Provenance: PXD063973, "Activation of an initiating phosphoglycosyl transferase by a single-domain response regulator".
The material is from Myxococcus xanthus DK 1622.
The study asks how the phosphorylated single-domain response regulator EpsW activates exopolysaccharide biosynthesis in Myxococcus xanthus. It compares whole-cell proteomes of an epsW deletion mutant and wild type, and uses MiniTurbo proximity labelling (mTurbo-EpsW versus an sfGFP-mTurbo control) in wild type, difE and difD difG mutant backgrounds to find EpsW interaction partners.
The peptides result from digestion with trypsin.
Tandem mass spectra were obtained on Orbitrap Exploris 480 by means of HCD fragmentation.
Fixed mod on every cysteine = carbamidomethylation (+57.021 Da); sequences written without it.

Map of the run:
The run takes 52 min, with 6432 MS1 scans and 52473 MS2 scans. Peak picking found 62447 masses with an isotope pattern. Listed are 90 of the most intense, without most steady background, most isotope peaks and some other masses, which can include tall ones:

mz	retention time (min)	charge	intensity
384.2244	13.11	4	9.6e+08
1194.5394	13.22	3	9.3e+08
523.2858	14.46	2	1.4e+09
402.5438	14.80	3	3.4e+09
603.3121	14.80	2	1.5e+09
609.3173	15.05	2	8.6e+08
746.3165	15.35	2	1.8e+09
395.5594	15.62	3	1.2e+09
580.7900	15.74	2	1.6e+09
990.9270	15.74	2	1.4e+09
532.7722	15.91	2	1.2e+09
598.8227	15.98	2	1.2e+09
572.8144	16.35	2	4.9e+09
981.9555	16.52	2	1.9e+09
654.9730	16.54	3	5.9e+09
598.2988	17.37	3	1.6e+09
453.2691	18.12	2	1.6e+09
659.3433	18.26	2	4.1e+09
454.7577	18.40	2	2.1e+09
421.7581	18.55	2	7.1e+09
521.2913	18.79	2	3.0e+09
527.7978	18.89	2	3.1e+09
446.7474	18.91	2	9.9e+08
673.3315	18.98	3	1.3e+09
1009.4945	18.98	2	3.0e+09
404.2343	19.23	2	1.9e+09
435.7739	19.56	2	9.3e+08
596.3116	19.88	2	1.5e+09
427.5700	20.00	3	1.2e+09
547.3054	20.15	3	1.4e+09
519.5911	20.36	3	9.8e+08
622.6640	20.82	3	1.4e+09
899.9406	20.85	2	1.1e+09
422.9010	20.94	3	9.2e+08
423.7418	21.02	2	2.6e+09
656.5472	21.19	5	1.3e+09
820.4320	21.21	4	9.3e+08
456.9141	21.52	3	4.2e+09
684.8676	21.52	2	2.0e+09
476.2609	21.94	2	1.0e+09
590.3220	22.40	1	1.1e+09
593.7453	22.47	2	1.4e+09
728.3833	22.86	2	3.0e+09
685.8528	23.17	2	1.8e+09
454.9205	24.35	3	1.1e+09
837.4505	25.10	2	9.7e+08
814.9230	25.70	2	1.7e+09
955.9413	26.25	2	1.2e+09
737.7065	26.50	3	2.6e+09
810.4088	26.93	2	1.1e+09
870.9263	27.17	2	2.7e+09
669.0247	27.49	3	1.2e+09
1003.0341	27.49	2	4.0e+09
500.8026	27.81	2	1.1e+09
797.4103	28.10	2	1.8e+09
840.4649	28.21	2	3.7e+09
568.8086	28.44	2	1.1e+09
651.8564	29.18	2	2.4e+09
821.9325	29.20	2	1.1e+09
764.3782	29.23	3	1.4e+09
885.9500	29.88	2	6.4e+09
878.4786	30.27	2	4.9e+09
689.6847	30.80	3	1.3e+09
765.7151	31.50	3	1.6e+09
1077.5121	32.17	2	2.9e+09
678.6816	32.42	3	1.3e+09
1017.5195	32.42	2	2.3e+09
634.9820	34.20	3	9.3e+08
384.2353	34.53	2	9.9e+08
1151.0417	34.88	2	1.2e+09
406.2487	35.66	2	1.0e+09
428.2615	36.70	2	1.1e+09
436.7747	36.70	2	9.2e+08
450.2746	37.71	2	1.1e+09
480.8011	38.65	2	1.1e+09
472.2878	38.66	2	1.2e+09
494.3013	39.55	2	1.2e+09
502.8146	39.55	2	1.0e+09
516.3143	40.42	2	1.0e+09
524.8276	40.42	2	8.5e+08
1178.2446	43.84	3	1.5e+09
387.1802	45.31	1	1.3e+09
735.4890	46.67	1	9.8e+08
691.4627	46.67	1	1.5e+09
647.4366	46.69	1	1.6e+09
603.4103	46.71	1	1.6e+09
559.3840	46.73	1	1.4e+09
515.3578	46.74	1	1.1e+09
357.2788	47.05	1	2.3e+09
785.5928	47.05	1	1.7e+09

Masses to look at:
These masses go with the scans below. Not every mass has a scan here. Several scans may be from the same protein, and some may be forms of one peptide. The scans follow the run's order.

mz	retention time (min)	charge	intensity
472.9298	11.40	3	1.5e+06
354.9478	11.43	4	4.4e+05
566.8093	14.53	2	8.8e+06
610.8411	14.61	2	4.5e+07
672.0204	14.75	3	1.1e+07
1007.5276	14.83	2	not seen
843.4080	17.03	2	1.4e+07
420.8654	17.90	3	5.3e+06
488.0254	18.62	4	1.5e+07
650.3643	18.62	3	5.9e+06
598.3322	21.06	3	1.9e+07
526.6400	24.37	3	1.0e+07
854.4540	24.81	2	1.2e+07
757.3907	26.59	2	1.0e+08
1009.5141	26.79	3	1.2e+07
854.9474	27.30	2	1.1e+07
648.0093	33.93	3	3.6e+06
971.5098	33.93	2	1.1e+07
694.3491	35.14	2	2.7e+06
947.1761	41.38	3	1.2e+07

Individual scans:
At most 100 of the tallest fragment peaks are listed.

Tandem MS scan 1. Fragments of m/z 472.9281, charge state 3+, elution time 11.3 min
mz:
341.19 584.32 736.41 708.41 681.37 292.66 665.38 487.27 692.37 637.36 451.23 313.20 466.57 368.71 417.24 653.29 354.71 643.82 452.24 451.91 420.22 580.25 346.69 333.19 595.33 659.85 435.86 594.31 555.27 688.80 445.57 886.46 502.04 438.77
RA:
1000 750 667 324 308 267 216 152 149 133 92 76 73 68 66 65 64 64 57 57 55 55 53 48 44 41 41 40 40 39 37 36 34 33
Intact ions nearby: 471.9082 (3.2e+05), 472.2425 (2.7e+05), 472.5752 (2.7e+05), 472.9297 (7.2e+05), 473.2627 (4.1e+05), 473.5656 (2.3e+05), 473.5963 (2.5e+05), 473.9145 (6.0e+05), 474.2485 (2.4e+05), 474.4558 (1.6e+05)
Proposed sequence: VGRPPSAAPPGPSAR
Confidence in the match: 90%
Source protein: Serine/threonine protein kinase (MXAN_0871, Q1DDZ1)
Annotated peaks: 341.19 is y7++, 584.32 is y6+, 736.41 is b8+, 708.41 is a8+, 681.37 is y7+, 292.66 is y6++, 665.38 is b7+, 487.27 is y5+, 313.20 is b3+, 368.71 is b8++, 417.24 is b9++, 333.19 is y3+

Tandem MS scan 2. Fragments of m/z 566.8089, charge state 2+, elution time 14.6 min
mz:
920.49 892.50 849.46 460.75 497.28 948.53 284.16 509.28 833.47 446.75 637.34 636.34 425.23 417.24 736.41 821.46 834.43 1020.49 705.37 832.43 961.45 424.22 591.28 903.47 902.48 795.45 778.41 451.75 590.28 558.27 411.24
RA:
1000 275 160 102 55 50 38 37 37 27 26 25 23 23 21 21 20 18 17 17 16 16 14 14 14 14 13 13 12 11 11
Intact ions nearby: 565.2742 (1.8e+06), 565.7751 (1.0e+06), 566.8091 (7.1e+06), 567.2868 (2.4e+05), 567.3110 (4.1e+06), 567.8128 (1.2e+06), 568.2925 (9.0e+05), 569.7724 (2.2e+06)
Proposed sequence: SPVGRPPSAAPP
Confidence in the match: 99%
Source protein: Serine/threonine protein kinase (MXAN_0871, Q1DDZ1)
Annotated peaks: 920.49 is b10+, 892.50 is a10+, 849.46 is b9+, 460.75 is b10++, 497.28 is b5+, 948.53 is y10+, 284.16 is b3+, 509.28 is b11++, 636.34 is y7+, 425.23 is b9++, 821.46 is a9+, 832.43 is b9-NH3+, 424.22 is y5-H2O+, 903.47 is b10-NH3+, 902.48 is b10-H2O+, 451.75 is b10-H2O++

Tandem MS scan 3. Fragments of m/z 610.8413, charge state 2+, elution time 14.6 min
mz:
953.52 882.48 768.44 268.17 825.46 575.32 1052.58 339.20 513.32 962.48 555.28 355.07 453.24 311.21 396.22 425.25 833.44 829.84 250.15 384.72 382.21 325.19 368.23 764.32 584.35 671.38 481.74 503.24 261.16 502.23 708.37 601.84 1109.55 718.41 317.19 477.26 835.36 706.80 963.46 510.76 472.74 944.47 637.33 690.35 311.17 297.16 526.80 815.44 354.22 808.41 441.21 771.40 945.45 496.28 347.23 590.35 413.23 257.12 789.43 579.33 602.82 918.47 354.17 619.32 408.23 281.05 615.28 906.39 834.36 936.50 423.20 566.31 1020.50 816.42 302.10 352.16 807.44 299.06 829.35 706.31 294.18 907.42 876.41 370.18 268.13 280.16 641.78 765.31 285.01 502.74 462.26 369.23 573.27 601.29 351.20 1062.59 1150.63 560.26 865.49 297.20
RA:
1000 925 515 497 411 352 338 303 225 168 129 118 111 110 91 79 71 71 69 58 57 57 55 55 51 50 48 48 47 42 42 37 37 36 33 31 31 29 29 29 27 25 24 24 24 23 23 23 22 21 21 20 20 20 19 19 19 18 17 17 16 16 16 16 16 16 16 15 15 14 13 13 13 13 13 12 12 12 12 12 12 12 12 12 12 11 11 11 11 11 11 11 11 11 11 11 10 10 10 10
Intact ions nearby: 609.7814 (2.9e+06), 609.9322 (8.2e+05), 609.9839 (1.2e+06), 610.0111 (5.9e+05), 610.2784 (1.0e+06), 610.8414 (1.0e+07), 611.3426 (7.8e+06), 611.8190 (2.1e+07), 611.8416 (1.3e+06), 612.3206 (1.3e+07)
Proposed sequence: APVAGGPSAPVAAR
Confidence in the match: 99%
Source protein: Serine/threonine protein kinase (MXAN_0871, Q1DDZ1)
Annotated peaks: 953.52 is y11+, 882.48 is y10+, 768.44 is y8+, 268.17 is b3+, 825.46 is y9+, 575.32 is y13++, 1052.58 is y12+, 339.20 is b4+, 513.32 is y5+, 453.24 is b6+, 311.21 is a4+, 396.22 is b5+, 425.25 is a6+, 250.15 is b3-H2O+, 384.72 is y8++, 382.21 is internal PVAGG, 325.19 is internal PVAG, 368.23 is a5+, 584.35 is y6+, 671.38 is y7+, 708.37 is b9+, 601.84 is precursor-H2O++, 317.19 is y3+, 477.26 is y11++, 637.33 is b8+, 690.35 is b9-H2O+, 526.80 is y12++, 496.28 is y5-NH3+, 413.23 is y9++, 619.32 is b8-H2O+, 566.31 is y13-H2O++
Probable second peptide in the scan: LFEDQKDSIK (2+, m/z 611.82): 261.16 is b2+, 347.23 is y3+, 462.26 is y4+, 590.35 is y5+, 718.41 is y6+, 833.44 is y7+, 876.41 is b7+, 962.48 is y8+, 1109.55 is y9+

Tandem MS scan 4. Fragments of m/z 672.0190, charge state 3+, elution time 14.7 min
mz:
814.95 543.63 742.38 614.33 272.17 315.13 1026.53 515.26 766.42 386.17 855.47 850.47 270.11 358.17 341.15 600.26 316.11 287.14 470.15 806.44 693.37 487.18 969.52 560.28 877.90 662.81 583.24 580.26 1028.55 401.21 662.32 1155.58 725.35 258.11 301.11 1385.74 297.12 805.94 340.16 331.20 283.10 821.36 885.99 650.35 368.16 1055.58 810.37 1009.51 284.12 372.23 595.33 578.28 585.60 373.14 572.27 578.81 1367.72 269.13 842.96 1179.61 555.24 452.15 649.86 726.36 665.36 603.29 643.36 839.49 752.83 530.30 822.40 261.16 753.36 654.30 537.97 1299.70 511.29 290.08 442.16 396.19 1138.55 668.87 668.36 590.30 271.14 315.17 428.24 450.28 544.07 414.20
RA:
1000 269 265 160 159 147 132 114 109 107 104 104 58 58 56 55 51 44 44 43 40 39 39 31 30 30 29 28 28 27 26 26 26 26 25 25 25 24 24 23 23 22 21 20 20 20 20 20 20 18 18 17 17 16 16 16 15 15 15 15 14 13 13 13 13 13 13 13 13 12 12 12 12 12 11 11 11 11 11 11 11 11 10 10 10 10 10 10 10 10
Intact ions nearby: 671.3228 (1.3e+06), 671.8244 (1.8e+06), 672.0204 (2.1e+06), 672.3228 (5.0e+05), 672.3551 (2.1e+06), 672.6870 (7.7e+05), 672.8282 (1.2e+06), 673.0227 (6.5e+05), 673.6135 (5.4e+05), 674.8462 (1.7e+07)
Proposed sequence: GADAAPPVRPPAGGAQAGAASPK
Confidence in the match: 90%
Source protein: Serine/threonine protein kinase (MXAN_0871, Q1DDZ1)
Annotated peaks: 814.95 is y18++, 315.13 is b4+, 766.42 is y17++, 386.17 is b5+, 850.47 is y19++, 358.17 is a5+, 287.14 is a4+, 806.44 is y18-H2O++ isotope, 258.11 is internal ADA, 297.12 is b4-H2O+, 805.94 is y18-H2O++, 331.20 is y3+, 885.99 is y20++, 368.16 is b5-H2O+, 1179.61 is y14+, 530.30 is y6+, 668.36 is y15++, 590.30 is y14++, 271.14 is internal AQA, 450.28 is internal PPVR
Probable second peptide in the scan: DAEGNIQVNEPR (2+, m/z 671.32): 272.17 is y2+, 316.11 is b3+, 373.14 is b4+, 401.21 is y3+, 487.18 is b5+, 515.26 is y4+, 600.26 is b6+, 614.33 is y5+, 742.38 is y6+, 855.47 is y7+, 1026.53 is y9+, 1155.58 is y10+

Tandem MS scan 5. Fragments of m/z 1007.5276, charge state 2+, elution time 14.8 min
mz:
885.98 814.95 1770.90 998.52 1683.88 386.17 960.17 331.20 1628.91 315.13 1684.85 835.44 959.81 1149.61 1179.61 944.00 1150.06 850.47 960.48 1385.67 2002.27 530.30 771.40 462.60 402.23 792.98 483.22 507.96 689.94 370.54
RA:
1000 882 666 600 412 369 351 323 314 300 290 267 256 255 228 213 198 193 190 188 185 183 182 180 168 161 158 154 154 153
The same neutral mass as scan 4, at another charge and at about the same time. The peaks in common include scan 4's b4+, b5+, y3+, y6+, y14+, y18++, y19++ and y20++.
Proposed sequence: GADAAPPVRPPAGGAQAGAASPK
Confidence in the match: 90%
Source protein: Serine/threonine protein kinase (MXAN_0871, Q1DDZ1)
Annotated peaks: 885.98 is y20++, 814.95 is y18++, 1770.90 is b21+, 998.52 is precursor-H2O++, 1683.88 is b20+, 386.17 is b5+, 331.20 is y3+, 1628.91 is y18+, 315.13 is b4+, 835.44 is b9+, 1179.61 is y14+, 850.47 is y19++, 530.30 is y6+, 771.40 is b18++, 402.23 is y4+, 483.22 is b6+

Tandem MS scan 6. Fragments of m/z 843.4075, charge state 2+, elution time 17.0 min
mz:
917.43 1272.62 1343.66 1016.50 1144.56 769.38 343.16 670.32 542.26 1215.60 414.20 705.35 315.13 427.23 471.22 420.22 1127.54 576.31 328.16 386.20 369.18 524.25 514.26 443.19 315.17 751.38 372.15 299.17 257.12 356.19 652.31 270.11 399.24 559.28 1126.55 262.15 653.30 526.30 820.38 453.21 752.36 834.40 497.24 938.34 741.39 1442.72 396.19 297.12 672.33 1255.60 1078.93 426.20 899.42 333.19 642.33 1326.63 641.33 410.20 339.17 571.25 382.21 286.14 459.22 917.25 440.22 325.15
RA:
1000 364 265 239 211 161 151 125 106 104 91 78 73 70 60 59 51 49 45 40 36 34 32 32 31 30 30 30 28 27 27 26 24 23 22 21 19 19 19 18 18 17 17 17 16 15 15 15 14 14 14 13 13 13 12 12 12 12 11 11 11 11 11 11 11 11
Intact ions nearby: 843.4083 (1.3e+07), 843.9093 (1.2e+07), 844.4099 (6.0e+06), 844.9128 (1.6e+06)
Proposed sequence: DGAVAGAQVPDEGVSASR
Confidence in the match: 99%
Source protein: Serine/threonine protein kinase (MXAN_0871, Q1DDZ1)
Annotated peaks: 917.43 is y9+, 1272.62 is y13+, 1343.66 is y14+, 1016.50 is y10+, 1144.56 is y11+, 769.38 is b9+, 343.16 is b4+, 670.32 is b8+, 542.26 is b7+, 1215.60 is y12+, 414.20 is b5+, 705.35 is y7+, 471.22 is b6+, 420.22 is y4+, 1127.54 is y11-NH3+, 576.31 is y6+, 328.16 is internal AGAQ, 386.20 is a5+, 524.25 is b7-H2O+, 514.26 is a7+, 315.17 is a4+, 751.38 is b9-H2O+, 299.17 is internal AQV, 257.12 is internal GAQ, 356.19 is internal GAQV, 652.31 is b8-H2O+, 559.28 is y6-NH3+, 1126.55 is y11-H2O+, 262.15 is y2+, 820.38 is y8+, 453.21 is b6-H2O+, 752.36 is b9-NH3+, 834.40 is precursor-H2O++, 741.39 is a9+, 1442.72 is y15+, 396.19 is b5-H2O+, 672.33 is y14++, 899.42 is y9-H2O+, 333.19 is y3+, 642.33 is a8+, 1326.63 is y14-NH3+, 286.14 is internal EGV, 459.22 is y9++, 440.22 is internal QVPD, 325.15 is b4-H2O+

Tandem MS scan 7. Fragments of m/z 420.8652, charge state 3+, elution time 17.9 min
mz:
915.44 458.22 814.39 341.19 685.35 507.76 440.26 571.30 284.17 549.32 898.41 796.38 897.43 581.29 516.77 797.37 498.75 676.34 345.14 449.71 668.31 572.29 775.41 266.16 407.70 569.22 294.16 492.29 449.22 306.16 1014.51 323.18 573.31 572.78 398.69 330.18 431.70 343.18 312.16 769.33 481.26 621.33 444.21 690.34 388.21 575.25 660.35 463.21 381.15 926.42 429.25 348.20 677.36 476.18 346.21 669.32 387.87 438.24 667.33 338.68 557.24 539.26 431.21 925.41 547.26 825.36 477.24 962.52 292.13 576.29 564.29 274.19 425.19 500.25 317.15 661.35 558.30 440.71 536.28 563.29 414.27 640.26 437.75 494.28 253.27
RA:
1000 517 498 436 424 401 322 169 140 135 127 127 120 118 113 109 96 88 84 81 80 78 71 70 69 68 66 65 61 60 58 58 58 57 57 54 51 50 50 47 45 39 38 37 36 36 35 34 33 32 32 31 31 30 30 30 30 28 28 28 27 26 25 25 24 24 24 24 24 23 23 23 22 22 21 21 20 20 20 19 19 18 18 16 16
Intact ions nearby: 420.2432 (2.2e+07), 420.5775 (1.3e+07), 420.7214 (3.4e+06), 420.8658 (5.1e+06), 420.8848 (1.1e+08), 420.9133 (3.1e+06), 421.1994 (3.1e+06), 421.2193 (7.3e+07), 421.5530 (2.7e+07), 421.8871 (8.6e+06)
Proposed sequence: HDAGMGAEAFVR
Confidence in the match: 90%
Source protein: Serine/threonine protein kinase (MXAN_0871, Q1DDZ1)
Annotated peaks: 569.22 is b6+, 492.29 is y4+, 621.33 is y5+, 381.15 is b4+, 274.19 is y2+

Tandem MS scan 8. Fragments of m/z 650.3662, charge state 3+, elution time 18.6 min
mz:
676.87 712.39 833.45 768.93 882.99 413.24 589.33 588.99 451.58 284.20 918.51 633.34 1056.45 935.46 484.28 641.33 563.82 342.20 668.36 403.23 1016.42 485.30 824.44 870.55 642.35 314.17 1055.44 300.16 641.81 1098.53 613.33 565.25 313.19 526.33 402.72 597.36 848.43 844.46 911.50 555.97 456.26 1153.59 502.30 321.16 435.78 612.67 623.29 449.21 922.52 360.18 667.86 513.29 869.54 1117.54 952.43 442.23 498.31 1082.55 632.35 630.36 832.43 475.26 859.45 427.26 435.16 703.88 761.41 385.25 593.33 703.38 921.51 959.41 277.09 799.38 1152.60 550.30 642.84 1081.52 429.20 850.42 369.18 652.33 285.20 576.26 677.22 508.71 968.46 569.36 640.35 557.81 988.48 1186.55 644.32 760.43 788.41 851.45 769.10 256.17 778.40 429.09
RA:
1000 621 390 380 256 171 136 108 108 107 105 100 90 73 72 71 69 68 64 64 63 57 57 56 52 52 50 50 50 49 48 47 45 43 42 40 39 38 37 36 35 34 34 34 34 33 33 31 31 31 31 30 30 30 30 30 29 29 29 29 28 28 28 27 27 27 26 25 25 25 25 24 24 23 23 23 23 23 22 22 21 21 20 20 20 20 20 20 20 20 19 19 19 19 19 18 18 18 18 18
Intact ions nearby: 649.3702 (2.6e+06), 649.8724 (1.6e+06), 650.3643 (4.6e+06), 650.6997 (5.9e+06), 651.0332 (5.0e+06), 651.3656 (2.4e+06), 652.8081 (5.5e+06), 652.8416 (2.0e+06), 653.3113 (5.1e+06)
Proposed sequence: LAVELAPESKPETVPGRR
Confidence in the match: 99%
Source protein: Serine/threonine protein kinase (MXAN_0871, Q1DDZ1)
Annotated peaks: 676.87 is y12++, 712.39 is y13++, 833.45 is y15++, 768.93 is y14++, 882.99 is y16++, 413.24 is b4+, 589.33 is y16+++ isotope, 588.99 is y16+++, 284.20 is b3+, 918.51 is y17++, 563.82 is y10++, 342.20 is internal VEL, 668.36 is y12-NH3++, 485.30 is y4+, 824.44 is y15-H2O++, 314.17 is internal ELA, 300.16 is internal AVE, 313.19 is internal SKP, 526.33 is b5+, 597.36 is b6+, 911.50 is y8+, 555.97 is y15+++, 456.26 is y8++, 612.67 is y17+++, 667.86 is y12-H2O++, 442.23 is internal PESK, 703.38 is y13-H2O++, 569.36 is a6+

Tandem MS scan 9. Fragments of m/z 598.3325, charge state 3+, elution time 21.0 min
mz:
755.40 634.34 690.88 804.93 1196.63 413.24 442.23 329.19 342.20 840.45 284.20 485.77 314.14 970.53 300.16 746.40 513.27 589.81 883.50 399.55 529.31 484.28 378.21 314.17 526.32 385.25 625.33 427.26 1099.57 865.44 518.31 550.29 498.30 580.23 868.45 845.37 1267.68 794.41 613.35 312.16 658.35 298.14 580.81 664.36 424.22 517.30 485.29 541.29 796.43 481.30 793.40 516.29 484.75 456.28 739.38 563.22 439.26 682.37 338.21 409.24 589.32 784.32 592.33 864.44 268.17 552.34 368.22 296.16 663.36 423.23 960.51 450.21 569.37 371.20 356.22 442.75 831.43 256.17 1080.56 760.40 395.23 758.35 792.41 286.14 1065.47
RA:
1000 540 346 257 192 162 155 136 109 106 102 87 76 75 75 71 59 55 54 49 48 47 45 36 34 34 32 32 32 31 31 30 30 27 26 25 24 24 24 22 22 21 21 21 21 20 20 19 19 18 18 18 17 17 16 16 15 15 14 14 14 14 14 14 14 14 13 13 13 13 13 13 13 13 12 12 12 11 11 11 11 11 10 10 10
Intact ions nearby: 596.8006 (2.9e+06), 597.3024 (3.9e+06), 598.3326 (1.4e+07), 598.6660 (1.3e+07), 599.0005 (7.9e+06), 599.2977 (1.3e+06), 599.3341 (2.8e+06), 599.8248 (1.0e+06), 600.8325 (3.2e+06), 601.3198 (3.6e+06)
Against scan 8, the neutral mass is about 156.10 Da lighter. The peaks in common include that scan's b3+, b4+ and b5+. Shifted by that mass, divided by the ion's charge: that scan's y4+ to 329.19 (y3+ here), y8+ to 755.40 (y7+ here), y8++ to 378.21 (y7++ here), y10++ to 485.77 (y9++ here), y13++ to 634.34 (y12++ here).
Proposed sequence: LAVELAPESKPETVPGR
Confidence in the match: 99%
Source protein: Serine/threonine protein kinase (MXAN_0871, Q1DDZ1)
Annotated peaks: 755.40 is y7+, 634.34 is y12++, 690.88 is y13++, 804.93 is y15++, 1196.63 is y11+, 413.24 is b4+, 442.23 is internal PESK, 329.19 is y3+, 342.20 is internal VEL, 840.45 is y16++, 284.20 is b3+, 485.77 is y9++, 314.14 is internal PES, 970.53 is y9+, 300.16 is internal AVE, 746.40 is y14-H2O++, 589.81 is y11-H2O++, 883.50 is y8+, 529.31 is y5+, 378.21 is y7++, 314.17 is internal ELA, 526.32 is b5+, 625.33 is y12-H2O++, 1099.57 is y10+, 550.29 is y10++, 658.35 is y6+, 298.14 is internal APE, 541.29 is y10-H2O++, 682.37 is y13-NH3++, 592.33 is precursor-H2O+++, 296.16 is internal ELA-H2O, 395.23 is b4-H2O+

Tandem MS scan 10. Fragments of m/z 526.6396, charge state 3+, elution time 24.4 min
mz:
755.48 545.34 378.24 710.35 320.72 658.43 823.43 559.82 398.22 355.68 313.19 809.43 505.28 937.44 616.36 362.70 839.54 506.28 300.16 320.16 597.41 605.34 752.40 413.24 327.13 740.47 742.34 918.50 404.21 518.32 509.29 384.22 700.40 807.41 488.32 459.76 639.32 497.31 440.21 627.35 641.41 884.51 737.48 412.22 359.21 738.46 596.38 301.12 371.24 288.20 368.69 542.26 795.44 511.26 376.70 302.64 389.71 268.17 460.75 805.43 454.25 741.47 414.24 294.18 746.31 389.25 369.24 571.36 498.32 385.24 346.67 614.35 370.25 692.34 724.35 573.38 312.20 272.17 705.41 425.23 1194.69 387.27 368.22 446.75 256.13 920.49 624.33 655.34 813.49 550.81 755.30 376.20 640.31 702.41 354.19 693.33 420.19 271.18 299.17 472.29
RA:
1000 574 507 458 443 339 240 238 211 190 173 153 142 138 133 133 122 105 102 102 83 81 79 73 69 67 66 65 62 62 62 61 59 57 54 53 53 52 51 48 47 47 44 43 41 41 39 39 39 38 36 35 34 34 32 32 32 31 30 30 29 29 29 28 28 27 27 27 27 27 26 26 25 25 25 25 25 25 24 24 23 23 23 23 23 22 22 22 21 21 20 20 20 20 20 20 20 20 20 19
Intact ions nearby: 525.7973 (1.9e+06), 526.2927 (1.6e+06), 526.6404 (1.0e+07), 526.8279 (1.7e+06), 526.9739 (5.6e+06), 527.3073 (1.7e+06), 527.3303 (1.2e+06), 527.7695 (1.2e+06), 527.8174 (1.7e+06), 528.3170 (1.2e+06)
Proposed sequence: APSKPNDIPLGTVLR
Confidence in the match: 99%
Source protein: Serine/threonine protein kinase (MXAN_0871, Q1DDZ1)
Annotated peaks: 755.48 is y7+, 545.34 is y5+, 378.24 is y7++, 710.35 is b7+, 658.43 is y6+, 823.43 is b8+, 355.68 is b7++, 313.19 is internal PSK, 327.13 is internal PND, 384.22 is b4+, 488.32 is y4+, 639.32 is internal PSKPND, 440.21 is internal PNDI, 412.22 is b8++, 738.46 is y7-NH3+, 288.20 is y2+, 795.44 is a8+, 268.17 is internal PLG, 460.75 is b9++, 805.43 is b8-H2O+, 369.24 is y7-H2O++, 346.67 is b7-H2O++, 370.25 is y3-NH3+, 692.34 is b7-H2O+, 705.41 is y13++, 1194.69 is y11+, 387.27 is y3+, 256.13 is b3+, 920.49 is b9+, 271.18 is y2-NH3+

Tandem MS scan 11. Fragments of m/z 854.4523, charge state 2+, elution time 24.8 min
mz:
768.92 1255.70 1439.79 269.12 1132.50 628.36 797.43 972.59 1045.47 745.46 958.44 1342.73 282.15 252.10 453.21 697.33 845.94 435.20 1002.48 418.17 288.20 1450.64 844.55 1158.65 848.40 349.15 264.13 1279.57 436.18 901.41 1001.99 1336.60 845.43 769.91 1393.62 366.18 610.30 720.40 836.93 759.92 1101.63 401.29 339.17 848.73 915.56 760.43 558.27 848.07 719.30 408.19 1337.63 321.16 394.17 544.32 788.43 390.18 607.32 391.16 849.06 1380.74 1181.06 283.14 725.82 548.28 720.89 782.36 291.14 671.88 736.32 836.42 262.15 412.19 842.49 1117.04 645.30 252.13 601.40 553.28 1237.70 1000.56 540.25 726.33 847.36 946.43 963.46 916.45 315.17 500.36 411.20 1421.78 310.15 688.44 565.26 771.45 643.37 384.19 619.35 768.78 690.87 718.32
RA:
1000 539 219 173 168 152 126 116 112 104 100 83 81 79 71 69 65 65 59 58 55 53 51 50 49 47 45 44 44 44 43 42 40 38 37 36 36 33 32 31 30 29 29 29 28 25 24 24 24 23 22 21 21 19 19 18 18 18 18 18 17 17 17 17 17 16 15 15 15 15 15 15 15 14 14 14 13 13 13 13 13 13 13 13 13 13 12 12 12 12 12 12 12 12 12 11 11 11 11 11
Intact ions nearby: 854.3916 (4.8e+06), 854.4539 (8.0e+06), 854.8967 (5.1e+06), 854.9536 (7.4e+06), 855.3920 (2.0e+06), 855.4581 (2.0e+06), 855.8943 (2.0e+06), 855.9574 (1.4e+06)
Proposed sequence: NGPPSPGEGAVGSTVLLR
Confidence in the match: 99%
Source protein: Serine/threonine protein kinase (MXAN_0871, Q1DDZ1)
Annotated peaks: 768.92 is y16++, 1255.70 is y13+, 1439.79 is y15+, 269.12 is b3+, 628.36 is y13++, 797.43 is y17++, 972.59 is y10+, 745.46 is y7+, 1342.73 is y14+, 282.15 is internal PPS, 252.10 is b3-NH3+, 453.21 is b5+, 845.94 is precursor-NH3++, 435.20 is b5-H2O+, 288.20 is y2+, 1158.65 is y12+, 349.15 is b4-NH3+, 264.13 is internal PPS-H2O, 436.18 is b5-NH3+, 366.18 is b4+, 720.40 is y15++, 759.92 is y16-H2O++, 1101.63 is y11+, 401.29 is y3+, 339.17 is internal GPPS, 915.56 is y9+, 719.30 is b8-NH3+, 788.43 is y17-H2O++, 736.32 is b8+, 412.19 is internal PGEGA, 252.13 is internal GPP, 601.40 is y5+, 1237.70 is y13-H2O+, 847.36 is b10-NH3+, 946.43 is b11-NH3+, 963.46 is b11+, 315.17 is internal AVGS, 500.36 is y4+, 1421.78 is y15-H2O+, 688.44 is y6+, 565.26 is internal PPSPGE, 619.35 is y13-H2O++, 718.32 is b8-H2O+

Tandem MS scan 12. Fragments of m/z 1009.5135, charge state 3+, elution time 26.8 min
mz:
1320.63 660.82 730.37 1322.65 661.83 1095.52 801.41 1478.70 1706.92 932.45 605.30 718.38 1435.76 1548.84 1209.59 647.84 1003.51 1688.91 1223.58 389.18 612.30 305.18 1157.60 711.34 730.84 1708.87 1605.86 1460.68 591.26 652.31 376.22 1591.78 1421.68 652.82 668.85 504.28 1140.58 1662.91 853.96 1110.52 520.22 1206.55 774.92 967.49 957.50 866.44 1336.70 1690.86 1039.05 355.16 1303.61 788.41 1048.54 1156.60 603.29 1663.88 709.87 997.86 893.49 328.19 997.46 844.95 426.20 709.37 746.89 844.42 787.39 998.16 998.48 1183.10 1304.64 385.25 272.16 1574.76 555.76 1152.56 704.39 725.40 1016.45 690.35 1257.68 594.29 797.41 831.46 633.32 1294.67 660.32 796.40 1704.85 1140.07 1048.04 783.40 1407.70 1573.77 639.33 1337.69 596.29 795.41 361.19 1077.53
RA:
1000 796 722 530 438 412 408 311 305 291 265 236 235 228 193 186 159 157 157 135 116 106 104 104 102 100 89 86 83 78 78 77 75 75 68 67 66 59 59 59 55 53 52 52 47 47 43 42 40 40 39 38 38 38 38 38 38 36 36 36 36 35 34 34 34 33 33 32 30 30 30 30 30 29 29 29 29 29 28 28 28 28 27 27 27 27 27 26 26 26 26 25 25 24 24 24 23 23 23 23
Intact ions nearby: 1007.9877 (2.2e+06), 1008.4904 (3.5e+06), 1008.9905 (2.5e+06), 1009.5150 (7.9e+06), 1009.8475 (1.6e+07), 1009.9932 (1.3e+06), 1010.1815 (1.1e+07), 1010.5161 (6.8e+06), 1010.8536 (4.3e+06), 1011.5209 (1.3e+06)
Proposed sequence: VIDSQSVHTQGGILLGTPQYMAPEQATGK
Confidence in the match: 99%
Source protein: Serine/threonine protein kinase (MXAN_0871, Q1DDZ1)
Annotated peaks: 1320.63 is y12+, 660.82 is y12++, 730.37 is y7+, 1322.65 is b13+, 661.83 is b13++, 1095.52 is y10+, 801.41 is y8+, 1478.70 is y14+, 1706.92 is b17+, 932.45 is y9+, 605.30 is b12++, 718.38 is b14++, 1435.76 is b14+, 1548.84 is b15+, 1209.59 is b12+, 1003.51 is precursor-H2O+++, 1688.91 is b17-H2O+, 1223.58 is y11+, 389.18 is internal PQY, 612.30 is y11++, 305.18 is y3+, 711.34 is y13++, 730.84 is y14-H2O++, 1605.86 is b16+, 1460.68 is y14-H2O+, 591.26 is internal PQYMA, 652.31 is y12-NH3++, 376.22 is y4+, 1591.78 is y15+, 1421.68 is y13+, 504.28 is y5+, 1140.58 is b22-NH3++, 853.96 is b17++, 520.22 is internal PQYM, 1206.55 is y11-NH3+, 774.92 is b15++, 967.49 is b9+, 957.50 is b19-H2O++, 866.44 is b8+, 1039.05 is b20-H2O++, 355.16 is internal PEQ, 1303.61 is y12-NH3+, 1048.54 is b20++ isotope, 603.29 is y11-H2O++, 709.87 is b14-NH3++, 893.49 is b18-H2O++, 328.19 is b3+, 844.95 is b17-H2O++, 426.20 is internal APEQ, 709.37 is b14-H2O++, 844.42 is y16-NH3++, 787.39 is y15-H2O++, 1304.64 is b13-H2O+, 385.25 is internal LLGT, 272.16 is internal LGT, 1574.76 is y15-NH3+, 1152.56 is b11+, 633.32 is y6+, 1294.67 is a13+, 796.40 is y15++, 1704.85 is y16+, 1140.07 is b22-H2O++, 1048.04 is b20++, 783.40 is y8-H2O+, 1407.70 is y27++, 1573.77 is y15-H2O+, 596.29 is b12-H2O++, 1077.53 is b10-H2O+

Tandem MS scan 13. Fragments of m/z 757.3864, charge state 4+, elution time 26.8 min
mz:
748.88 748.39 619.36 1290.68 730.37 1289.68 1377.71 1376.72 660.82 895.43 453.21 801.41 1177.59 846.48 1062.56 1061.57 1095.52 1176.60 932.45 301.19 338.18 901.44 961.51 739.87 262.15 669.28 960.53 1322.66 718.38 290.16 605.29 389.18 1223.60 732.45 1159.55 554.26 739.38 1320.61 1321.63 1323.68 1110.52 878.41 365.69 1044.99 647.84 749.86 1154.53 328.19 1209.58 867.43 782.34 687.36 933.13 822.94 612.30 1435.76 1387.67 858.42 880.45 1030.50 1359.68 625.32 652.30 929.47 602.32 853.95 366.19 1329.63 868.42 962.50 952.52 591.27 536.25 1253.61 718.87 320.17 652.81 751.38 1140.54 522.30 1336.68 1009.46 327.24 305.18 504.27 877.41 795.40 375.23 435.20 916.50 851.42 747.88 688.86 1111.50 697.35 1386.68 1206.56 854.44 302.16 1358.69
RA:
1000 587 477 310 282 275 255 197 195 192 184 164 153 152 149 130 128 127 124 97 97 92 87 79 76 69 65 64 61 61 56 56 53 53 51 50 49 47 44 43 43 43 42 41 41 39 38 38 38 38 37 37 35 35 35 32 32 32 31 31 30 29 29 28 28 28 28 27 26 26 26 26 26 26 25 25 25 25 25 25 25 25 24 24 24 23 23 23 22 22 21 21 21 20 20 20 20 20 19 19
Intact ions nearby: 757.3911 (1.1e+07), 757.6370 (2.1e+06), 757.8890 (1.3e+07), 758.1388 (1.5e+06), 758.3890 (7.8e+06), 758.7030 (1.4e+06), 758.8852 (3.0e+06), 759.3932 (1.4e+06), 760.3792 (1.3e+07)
The same neutral mass as scan 12, at another charge and at about the same time. The peaks in common include scan 12's y5+, y7+, y8+, y9+, y10+, y11++, y12+ and y12++.
Proposed sequence: VIDSQSVHTQGGILLGTPQYMAPEQATGK
Confidence in the match: 90%
Source protein: Serine/threonine protein kinase (MXAN_0871, Q1DDZ1)
Annotated peaks: 730.37 is y7+, 660.82 is y12++, 801.41 is y8+, 1095.52 is y10+, 932.45 is y9+, 1322.66 is b13+, 718.38 is b14++, 605.29 is b12++, 1320.61 is y12+, 365.69 is y7++, 328.19 is b3+, 1209.58 is b12+, 612.30 is y11++, 1435.76 is b14+, 652.30 is y12-NH3++, 929.47 is y18-NH3++, 853.95 is b17++, 1253.61 is b24-NH3++, 305.18 is y3+, 504.27 is y5+, 1206.56 is y11-NH3+
Probable second peptide in the scan: HSLDTNNIPFLSR (2+, m/z 757.39): 262.15 is y2+, 338.18 is b3+, 375.23 is y3+, 453.21 is b4+, 554.26 is b5+, 619.36 is y5+, 782.34 is b7+, 846.48 is y7+, 895.43 is b8+, 960.53 is y8+, 1061.57 is y9+, 1176.60 is y10+, 1289.68 is y11+, 1376.72 is y12+

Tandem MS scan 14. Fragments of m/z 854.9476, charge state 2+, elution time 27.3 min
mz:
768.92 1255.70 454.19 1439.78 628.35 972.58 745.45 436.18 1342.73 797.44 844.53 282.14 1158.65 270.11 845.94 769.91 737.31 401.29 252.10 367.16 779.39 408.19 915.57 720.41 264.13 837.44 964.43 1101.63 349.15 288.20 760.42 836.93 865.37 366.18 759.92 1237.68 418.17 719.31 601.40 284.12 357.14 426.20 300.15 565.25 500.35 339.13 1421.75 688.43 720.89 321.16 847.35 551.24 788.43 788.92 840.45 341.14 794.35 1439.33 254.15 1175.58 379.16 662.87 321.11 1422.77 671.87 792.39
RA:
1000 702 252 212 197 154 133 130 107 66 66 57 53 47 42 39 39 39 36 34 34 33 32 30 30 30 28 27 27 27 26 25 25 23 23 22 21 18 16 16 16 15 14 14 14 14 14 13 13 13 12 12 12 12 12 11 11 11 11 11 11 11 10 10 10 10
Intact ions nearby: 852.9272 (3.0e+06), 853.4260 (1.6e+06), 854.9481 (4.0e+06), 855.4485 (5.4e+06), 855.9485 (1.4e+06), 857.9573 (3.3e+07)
Against scan 11, the neutral mass is about 0.99 Da heavier. The peaks in common include scan 11's y12+, y13+, y13++, y14+, y15+, y15++, y16++ and y17++. Moved by the same mass: that scan's b3+ to 270.11, b4+ to 367.16, b5+ to 454.19, b8+ to 737.31, b11+ to 964.43.
Proposed sequence: N[Deamidated]GPPSPGEGAVGSTVLLR
Confidence in the match: 99%
Source protein: Serine/threonine protein kinase (MXAN_0871, Q1DDZ1)
Annotated peaks: 768.92 is y16++, 1255.70 is y13+, 454.19 is b5+, 1439.78 is y15+, 628.35 is y13++, 972.58 is y10+, 745.45 is y7+, 436.18 is b5-H2O+, 1342.73 is y14+, 797.44 is y17++, 844.53 is y8+, 282.14 is internal PPS, 1158.65 is y12+, 270.11 is b3+, 845.94 is precursor-H2O++, 737.31 is b8+, 401.29 is y3+, 252.10 is b3-H2O+, 367.16 is b4+, 915.57 is y9+, 720.41 is y15++, 264.13 is internal PPS-H2O, 964.43 is b11+, 1101.63 is y11+, 349.15 is b4-H2O+, 288.20 is y2+, 760.42 is y16-NH3++, 865.37 is b10+, 759.92 is y16-H2O++, 1237.68 is y13-H2O+, 719.31 is b8-H2O+, 601.40 is y5+, 284.12 is internal PGE, 426.20 is a5+, 500.35 is y4+, 688.43 is y6+, 847.35 is b10-H2O+, 551.24 is b6+, 788.43 is y17-H2O++, 788.92 is y17-NH3++, 341.14 is internal PGEG, 662.87 is y14-H2O++, 1422.77 is y15-NH3+, 671.87 is y14++

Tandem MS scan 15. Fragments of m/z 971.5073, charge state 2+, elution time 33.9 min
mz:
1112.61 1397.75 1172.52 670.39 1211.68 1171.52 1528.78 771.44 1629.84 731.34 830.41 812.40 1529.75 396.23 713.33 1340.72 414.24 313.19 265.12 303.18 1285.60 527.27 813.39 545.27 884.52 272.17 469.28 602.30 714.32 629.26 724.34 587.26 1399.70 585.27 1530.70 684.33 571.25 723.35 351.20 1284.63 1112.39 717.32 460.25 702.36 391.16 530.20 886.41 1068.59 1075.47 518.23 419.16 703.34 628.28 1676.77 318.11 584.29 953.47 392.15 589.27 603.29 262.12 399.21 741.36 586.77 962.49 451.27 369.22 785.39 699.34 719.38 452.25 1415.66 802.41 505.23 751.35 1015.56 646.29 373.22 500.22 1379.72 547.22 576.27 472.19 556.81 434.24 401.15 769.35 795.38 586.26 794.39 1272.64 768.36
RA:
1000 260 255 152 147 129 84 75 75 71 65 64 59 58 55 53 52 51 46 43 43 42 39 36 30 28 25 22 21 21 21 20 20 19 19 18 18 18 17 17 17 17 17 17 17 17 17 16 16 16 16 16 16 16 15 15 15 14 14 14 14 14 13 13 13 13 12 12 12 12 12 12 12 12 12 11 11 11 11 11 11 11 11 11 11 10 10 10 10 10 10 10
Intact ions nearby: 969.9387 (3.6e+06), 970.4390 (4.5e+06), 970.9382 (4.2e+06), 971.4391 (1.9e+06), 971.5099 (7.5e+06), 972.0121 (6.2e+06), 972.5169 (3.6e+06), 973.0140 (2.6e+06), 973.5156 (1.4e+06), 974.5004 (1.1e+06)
Proposed sequence: ALQTMGEVPMLTPLSTPR
Confidence in the match: 99%
Source protein: Serine/threonine protein kinase (MXAN_0871, Q1DDZ1)
Annotated peaks: 1112.61 is y10+, 1397.75 is y13+, 670.39 is y6+, 1211.68 is y11+, 1528.78 is y14+, 771.44 is y7+, 1629.84 is y15+, 731.34 is b7+, 830.41 is b8+, 812.40 is b8-H2O+, 396.23 is b4-H2O+, 713.33 is b7-H2O+, 1340.72 is y12+, 414.24 is b4+, 313.19 is b3+, 527.27 is b5-H2O+, 813.39 is b8-NH3+, 545.27 is b5+, 884.52 is y8+, 272.17 is y2+, 602.30 is b6+, 714.32 is b7-NH3+, 585.27 is b6-NH3+, 460.25 is y4+, 419.16 is internal TMGE, 703.34 is a7+, 318.11 is internal MGE, 584.29 is b6-H2O+, 802.41 is a8+, 1015.56 is y9+, 373.22 is y3+, 1379.72 is y13-H2O+, 556.81 is y10++, 1272.64 is b12+
Probable second peptide in the scan: TYFNELPGMYFTGDGAR (2+, m/z 969.94): 265.12 is b2+, 303.18 is y3+, 576.27 is y6+, 768.36 is b6+, 886.41 is y8+, 1171.52 is y11+

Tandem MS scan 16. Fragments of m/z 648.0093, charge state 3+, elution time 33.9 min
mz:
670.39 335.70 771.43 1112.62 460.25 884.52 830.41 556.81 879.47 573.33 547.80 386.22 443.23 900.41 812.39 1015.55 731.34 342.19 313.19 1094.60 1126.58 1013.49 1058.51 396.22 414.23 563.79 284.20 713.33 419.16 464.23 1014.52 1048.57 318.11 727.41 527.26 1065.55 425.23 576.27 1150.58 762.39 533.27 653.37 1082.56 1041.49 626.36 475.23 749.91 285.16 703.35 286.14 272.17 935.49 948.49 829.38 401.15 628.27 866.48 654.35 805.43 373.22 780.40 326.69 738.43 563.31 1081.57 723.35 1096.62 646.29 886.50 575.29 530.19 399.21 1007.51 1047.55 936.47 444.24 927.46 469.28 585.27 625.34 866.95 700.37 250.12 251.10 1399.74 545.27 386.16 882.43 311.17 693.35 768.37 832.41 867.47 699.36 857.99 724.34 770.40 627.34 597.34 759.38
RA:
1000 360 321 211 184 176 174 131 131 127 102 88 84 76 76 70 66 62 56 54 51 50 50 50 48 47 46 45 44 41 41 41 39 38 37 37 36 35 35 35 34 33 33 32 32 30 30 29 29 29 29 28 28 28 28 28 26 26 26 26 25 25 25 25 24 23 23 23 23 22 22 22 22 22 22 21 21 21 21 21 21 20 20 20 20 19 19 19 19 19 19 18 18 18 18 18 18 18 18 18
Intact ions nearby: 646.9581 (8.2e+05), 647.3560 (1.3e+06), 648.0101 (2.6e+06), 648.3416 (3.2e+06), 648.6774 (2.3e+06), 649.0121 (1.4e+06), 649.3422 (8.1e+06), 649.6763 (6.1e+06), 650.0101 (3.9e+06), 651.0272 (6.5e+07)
The same neutral mass as scan 15, at another charge and at about the same time. The peaks in common include that scan's y3+, y4+, y6+, y7+, y8+, y9+, y10+ and y10++.
Proposed sequence: ALQTMGEVPMLTPLSTPR
Confidence in the match: 99%
Source protein: Serine/threonine protein kinase (MXAN_0871, Q1DDZ1)
Annotated peaks: 670.39 is y6+, 335.70 is y6++, 771.43 is y7+, 1112.62 is y10+, 460.25 is y4+, 884.52 is y8+, 830.41 is b8+, 556.81 is y10++, 879.47 is y16++, 573.33 is y5+, 547.80 is y10-H2O++, 386.22 is y7++, 443.23 is y4-NH3+, 812.39 is b8-H2O+, 1015.55 is y9+, 731.34 is b7+, 342.19 is internal PML, 313.19 is b3+, 1094.60 is y10-H2O+, 1058.51 is b10+, 396.22 is b4-H2O+, 414.23 is b4+, 713.33 is b7-H2O+, 419.16 is internal TMGE, 318.11 is internal MGE, 527.26 is b5-H2O+, 653.37 is y6-NH3+, 1041.49 is b10-NH3+, 703.35 is a7+, 272.17 is y2+, 373.22 is y3+, 326.69 is y6-H2O++, 927.46 is b9+, 585.27 is b6-NH3+, 545.27 is b5+, 597.34 is y11-H2O++

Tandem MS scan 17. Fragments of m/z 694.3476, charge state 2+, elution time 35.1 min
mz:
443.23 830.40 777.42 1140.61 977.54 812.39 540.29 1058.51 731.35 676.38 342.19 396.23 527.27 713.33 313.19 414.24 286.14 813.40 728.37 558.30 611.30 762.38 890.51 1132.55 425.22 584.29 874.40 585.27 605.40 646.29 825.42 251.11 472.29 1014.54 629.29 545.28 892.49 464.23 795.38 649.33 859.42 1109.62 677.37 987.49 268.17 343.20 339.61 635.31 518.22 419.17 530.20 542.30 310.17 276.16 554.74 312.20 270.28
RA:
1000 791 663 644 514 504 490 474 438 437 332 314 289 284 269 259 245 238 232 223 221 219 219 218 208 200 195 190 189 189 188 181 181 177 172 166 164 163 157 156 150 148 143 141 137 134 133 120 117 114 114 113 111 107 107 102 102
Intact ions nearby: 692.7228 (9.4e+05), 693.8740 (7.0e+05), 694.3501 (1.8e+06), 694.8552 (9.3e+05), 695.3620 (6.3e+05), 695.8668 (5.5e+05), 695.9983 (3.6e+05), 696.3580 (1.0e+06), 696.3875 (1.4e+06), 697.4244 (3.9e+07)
Compared with scan 15, the neutral mass is about 554.32 Da lighter. The peaks in common include that scan's b3+, b4+, b5+, b7+ and b8+. Moved by the same mass: scan 15's y10+ to 558.30 (y5+ here).
Proposed sequence: ALQTMGEVPMLTP
Confidence in the match: 90%
Source protein: Serine/threonine protein kinase (MXAN_0871, Q1DDZ1)
Annotated peaks: 443.23 is y4-H2O+, 830.40 is b8+, 540.29 is y5-H2O+, 1058.51 is b10+, 731.35 is b7+, 342.19 is internal PML, 396.23 is b4-H2O+, 527.27 is b5-H2O+, 713.33 is b7-H2O+, 313.19 is b3+, 414.24 is b4+, 286.14 is internal GEV, 558.30 is y5+, 584.29 is b6-H2O+, 585.27 is b6-NH3+, 825.42 is y8-H2O+, 545.28 is b5+, 343.20 is internal LQT, 312.20 is y3-H2O+

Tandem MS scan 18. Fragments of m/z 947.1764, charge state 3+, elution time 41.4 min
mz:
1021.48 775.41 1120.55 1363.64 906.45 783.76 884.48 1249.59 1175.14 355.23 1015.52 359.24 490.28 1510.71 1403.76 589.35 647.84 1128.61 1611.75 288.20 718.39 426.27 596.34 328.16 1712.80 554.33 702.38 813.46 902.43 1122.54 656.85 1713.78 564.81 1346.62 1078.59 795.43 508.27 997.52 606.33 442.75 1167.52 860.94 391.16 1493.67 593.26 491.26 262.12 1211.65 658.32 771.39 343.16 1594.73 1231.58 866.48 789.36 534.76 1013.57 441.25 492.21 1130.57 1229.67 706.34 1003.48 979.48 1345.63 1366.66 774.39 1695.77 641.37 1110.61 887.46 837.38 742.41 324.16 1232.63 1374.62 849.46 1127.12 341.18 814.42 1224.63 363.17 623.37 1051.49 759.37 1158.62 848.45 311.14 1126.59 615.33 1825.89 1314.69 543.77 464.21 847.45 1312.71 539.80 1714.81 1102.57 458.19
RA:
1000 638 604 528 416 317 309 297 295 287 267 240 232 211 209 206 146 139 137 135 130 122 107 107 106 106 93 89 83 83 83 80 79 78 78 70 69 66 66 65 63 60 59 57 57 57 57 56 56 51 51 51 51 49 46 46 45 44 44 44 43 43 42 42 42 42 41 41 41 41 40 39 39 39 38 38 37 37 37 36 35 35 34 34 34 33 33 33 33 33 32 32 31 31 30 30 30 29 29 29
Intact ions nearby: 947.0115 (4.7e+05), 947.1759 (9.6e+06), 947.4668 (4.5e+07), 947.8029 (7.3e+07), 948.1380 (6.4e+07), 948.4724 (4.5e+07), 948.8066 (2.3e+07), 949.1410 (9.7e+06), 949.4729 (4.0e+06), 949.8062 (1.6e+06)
Proposed sequence: IVYDPPEPLEALVPDLPDHVIAAVEK
Confidence in the match: 90%
Source protein: Serine/threonine protein kinase (MXAN_0871, Q1DDZ1)
Annotated peaks: 1175.14 is y22++, 1403.76 is y13+, 596.34 is y11++, 702.38 is y13++, 1078.59 is y10+, 1013.57 is y19++, 1232.63 is y23++, 1224.63 is b11+, 1126.59 is y21++, 539.80 is y10++
Probable second peptide in the scan: LIQAQSTAAMLTTFNEVDMGEVMALR (3+, m/z 947.46): 288.20 is y2+, 355.23 is b3+, 359.24 is y3+, 426.27 is b4+, 490.28 is y4+, 554.33 is b5+, 589.35 is y5+, 641.37 is b6+, 718.39 is y6+, 742.41 is b7+, 775.41 is y7+, 813.46 is b8+, 884.48 is b9+, 906.45 is y8+, 1015.52 is b10+, 1021.48 is y9+, 1120.55 is y10+, 1128.61 is b11+, 1229.67 is b12+, 1249.59 is y11+, 1363.64 is y12+, 1510.71 is y13+, 1712.80 is y15+, 1825.89 is y16+

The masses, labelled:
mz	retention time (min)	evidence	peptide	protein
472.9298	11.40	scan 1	VGRPPSAAPPGPSAR	Serine/threonine protein kinase (Q1DDZ1)
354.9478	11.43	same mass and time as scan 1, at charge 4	VGRPPSAAPPGPSAR	Serine/threonine protein kinase (Q1DDZ1)
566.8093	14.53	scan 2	SPVGRPPSAAPP	Serine/threonine protein kinase (Q1DDZ1)
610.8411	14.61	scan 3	APVAGGPSAPVAAR	Serine/threonine protein kinase (Q1DDZ1)
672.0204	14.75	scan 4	GADAAPPVRPPAGGAQAGAASPK	Serine/threonine protein kinase (Q1DDZ1)
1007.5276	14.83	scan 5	GADAAPPVRPPAGGAQAGAASPK	Serine/threonine protein kinase (Q1DDZ1)
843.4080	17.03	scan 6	DGAVAGAQVPDEGVSASR	Serine/threonine protein kinase (Q1DDZ1)
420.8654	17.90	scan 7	HDAGMGAEAFVR	Serine/threonine protein kinase (Q1DDZ1)
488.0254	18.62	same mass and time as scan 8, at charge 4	LAVELAPESKPETVPGRR	Serine/threonine protein kinase (Q1DDZ1)
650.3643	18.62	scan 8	LAVELAPESKPETVPGRR	Serine/threonine protein kinase (Q1DDZ1)
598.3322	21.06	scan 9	LAVELAPESKPETVPGR	Serine/threonine protein kinase (Q1DDZ1)
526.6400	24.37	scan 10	APSKPNDIPLGTVLR	Serine/threonine protein kinase (Q1DDZ1)
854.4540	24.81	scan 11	NGPPSPGEGAVGSTVLLR	Serine/threonine protein kinase (Q1DDZ1)
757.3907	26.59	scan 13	VIDSQSVHTQGGILLGTPQYMAPEQATGK	Serine/threonine protein kinase (Q1DDZ1)
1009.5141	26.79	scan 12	VIDSQSVHTQGGILLGTPQYMAPEQATGK	Serine/threonine protein kinase (Q1DDZ1)
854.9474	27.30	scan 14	N[Deamidated]GPPSPGEGAVGSTVLLR	Serine/threonine protein kinase (Q1DDZ1)
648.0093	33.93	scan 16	ALQTMGEVPMLTPLSTPR	Serine/threonine protein kinase (Q1DDZ1)
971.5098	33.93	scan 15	ALQTMGEVPMLTPLSTPR	Serine/threonine protein kinase (Q1DDZ1)
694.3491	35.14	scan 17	ALQTMGEVPMLTP	Serine/threonine protein kinase (Q1DDZ1)
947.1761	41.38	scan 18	IVYDPPEPLEALVPDLPDHVIAAVEK	Serine/threonine protein kinase (Q1DDZ1)

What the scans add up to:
- Scans 1, 2, 3, 4, 5, 6, 7, 8, 9, 10, 11, 12, 13, 14, 15, 16, 17 and 18: 14 peptides of Serine/threonine protein kinase (MXAN_0871, Q1DDZ1). These scans cover residues 2-16, 53-64, 174-202, 242-267, 291-326, 402-418, 424-441, 455-477 and 486-517 of its 580 residues.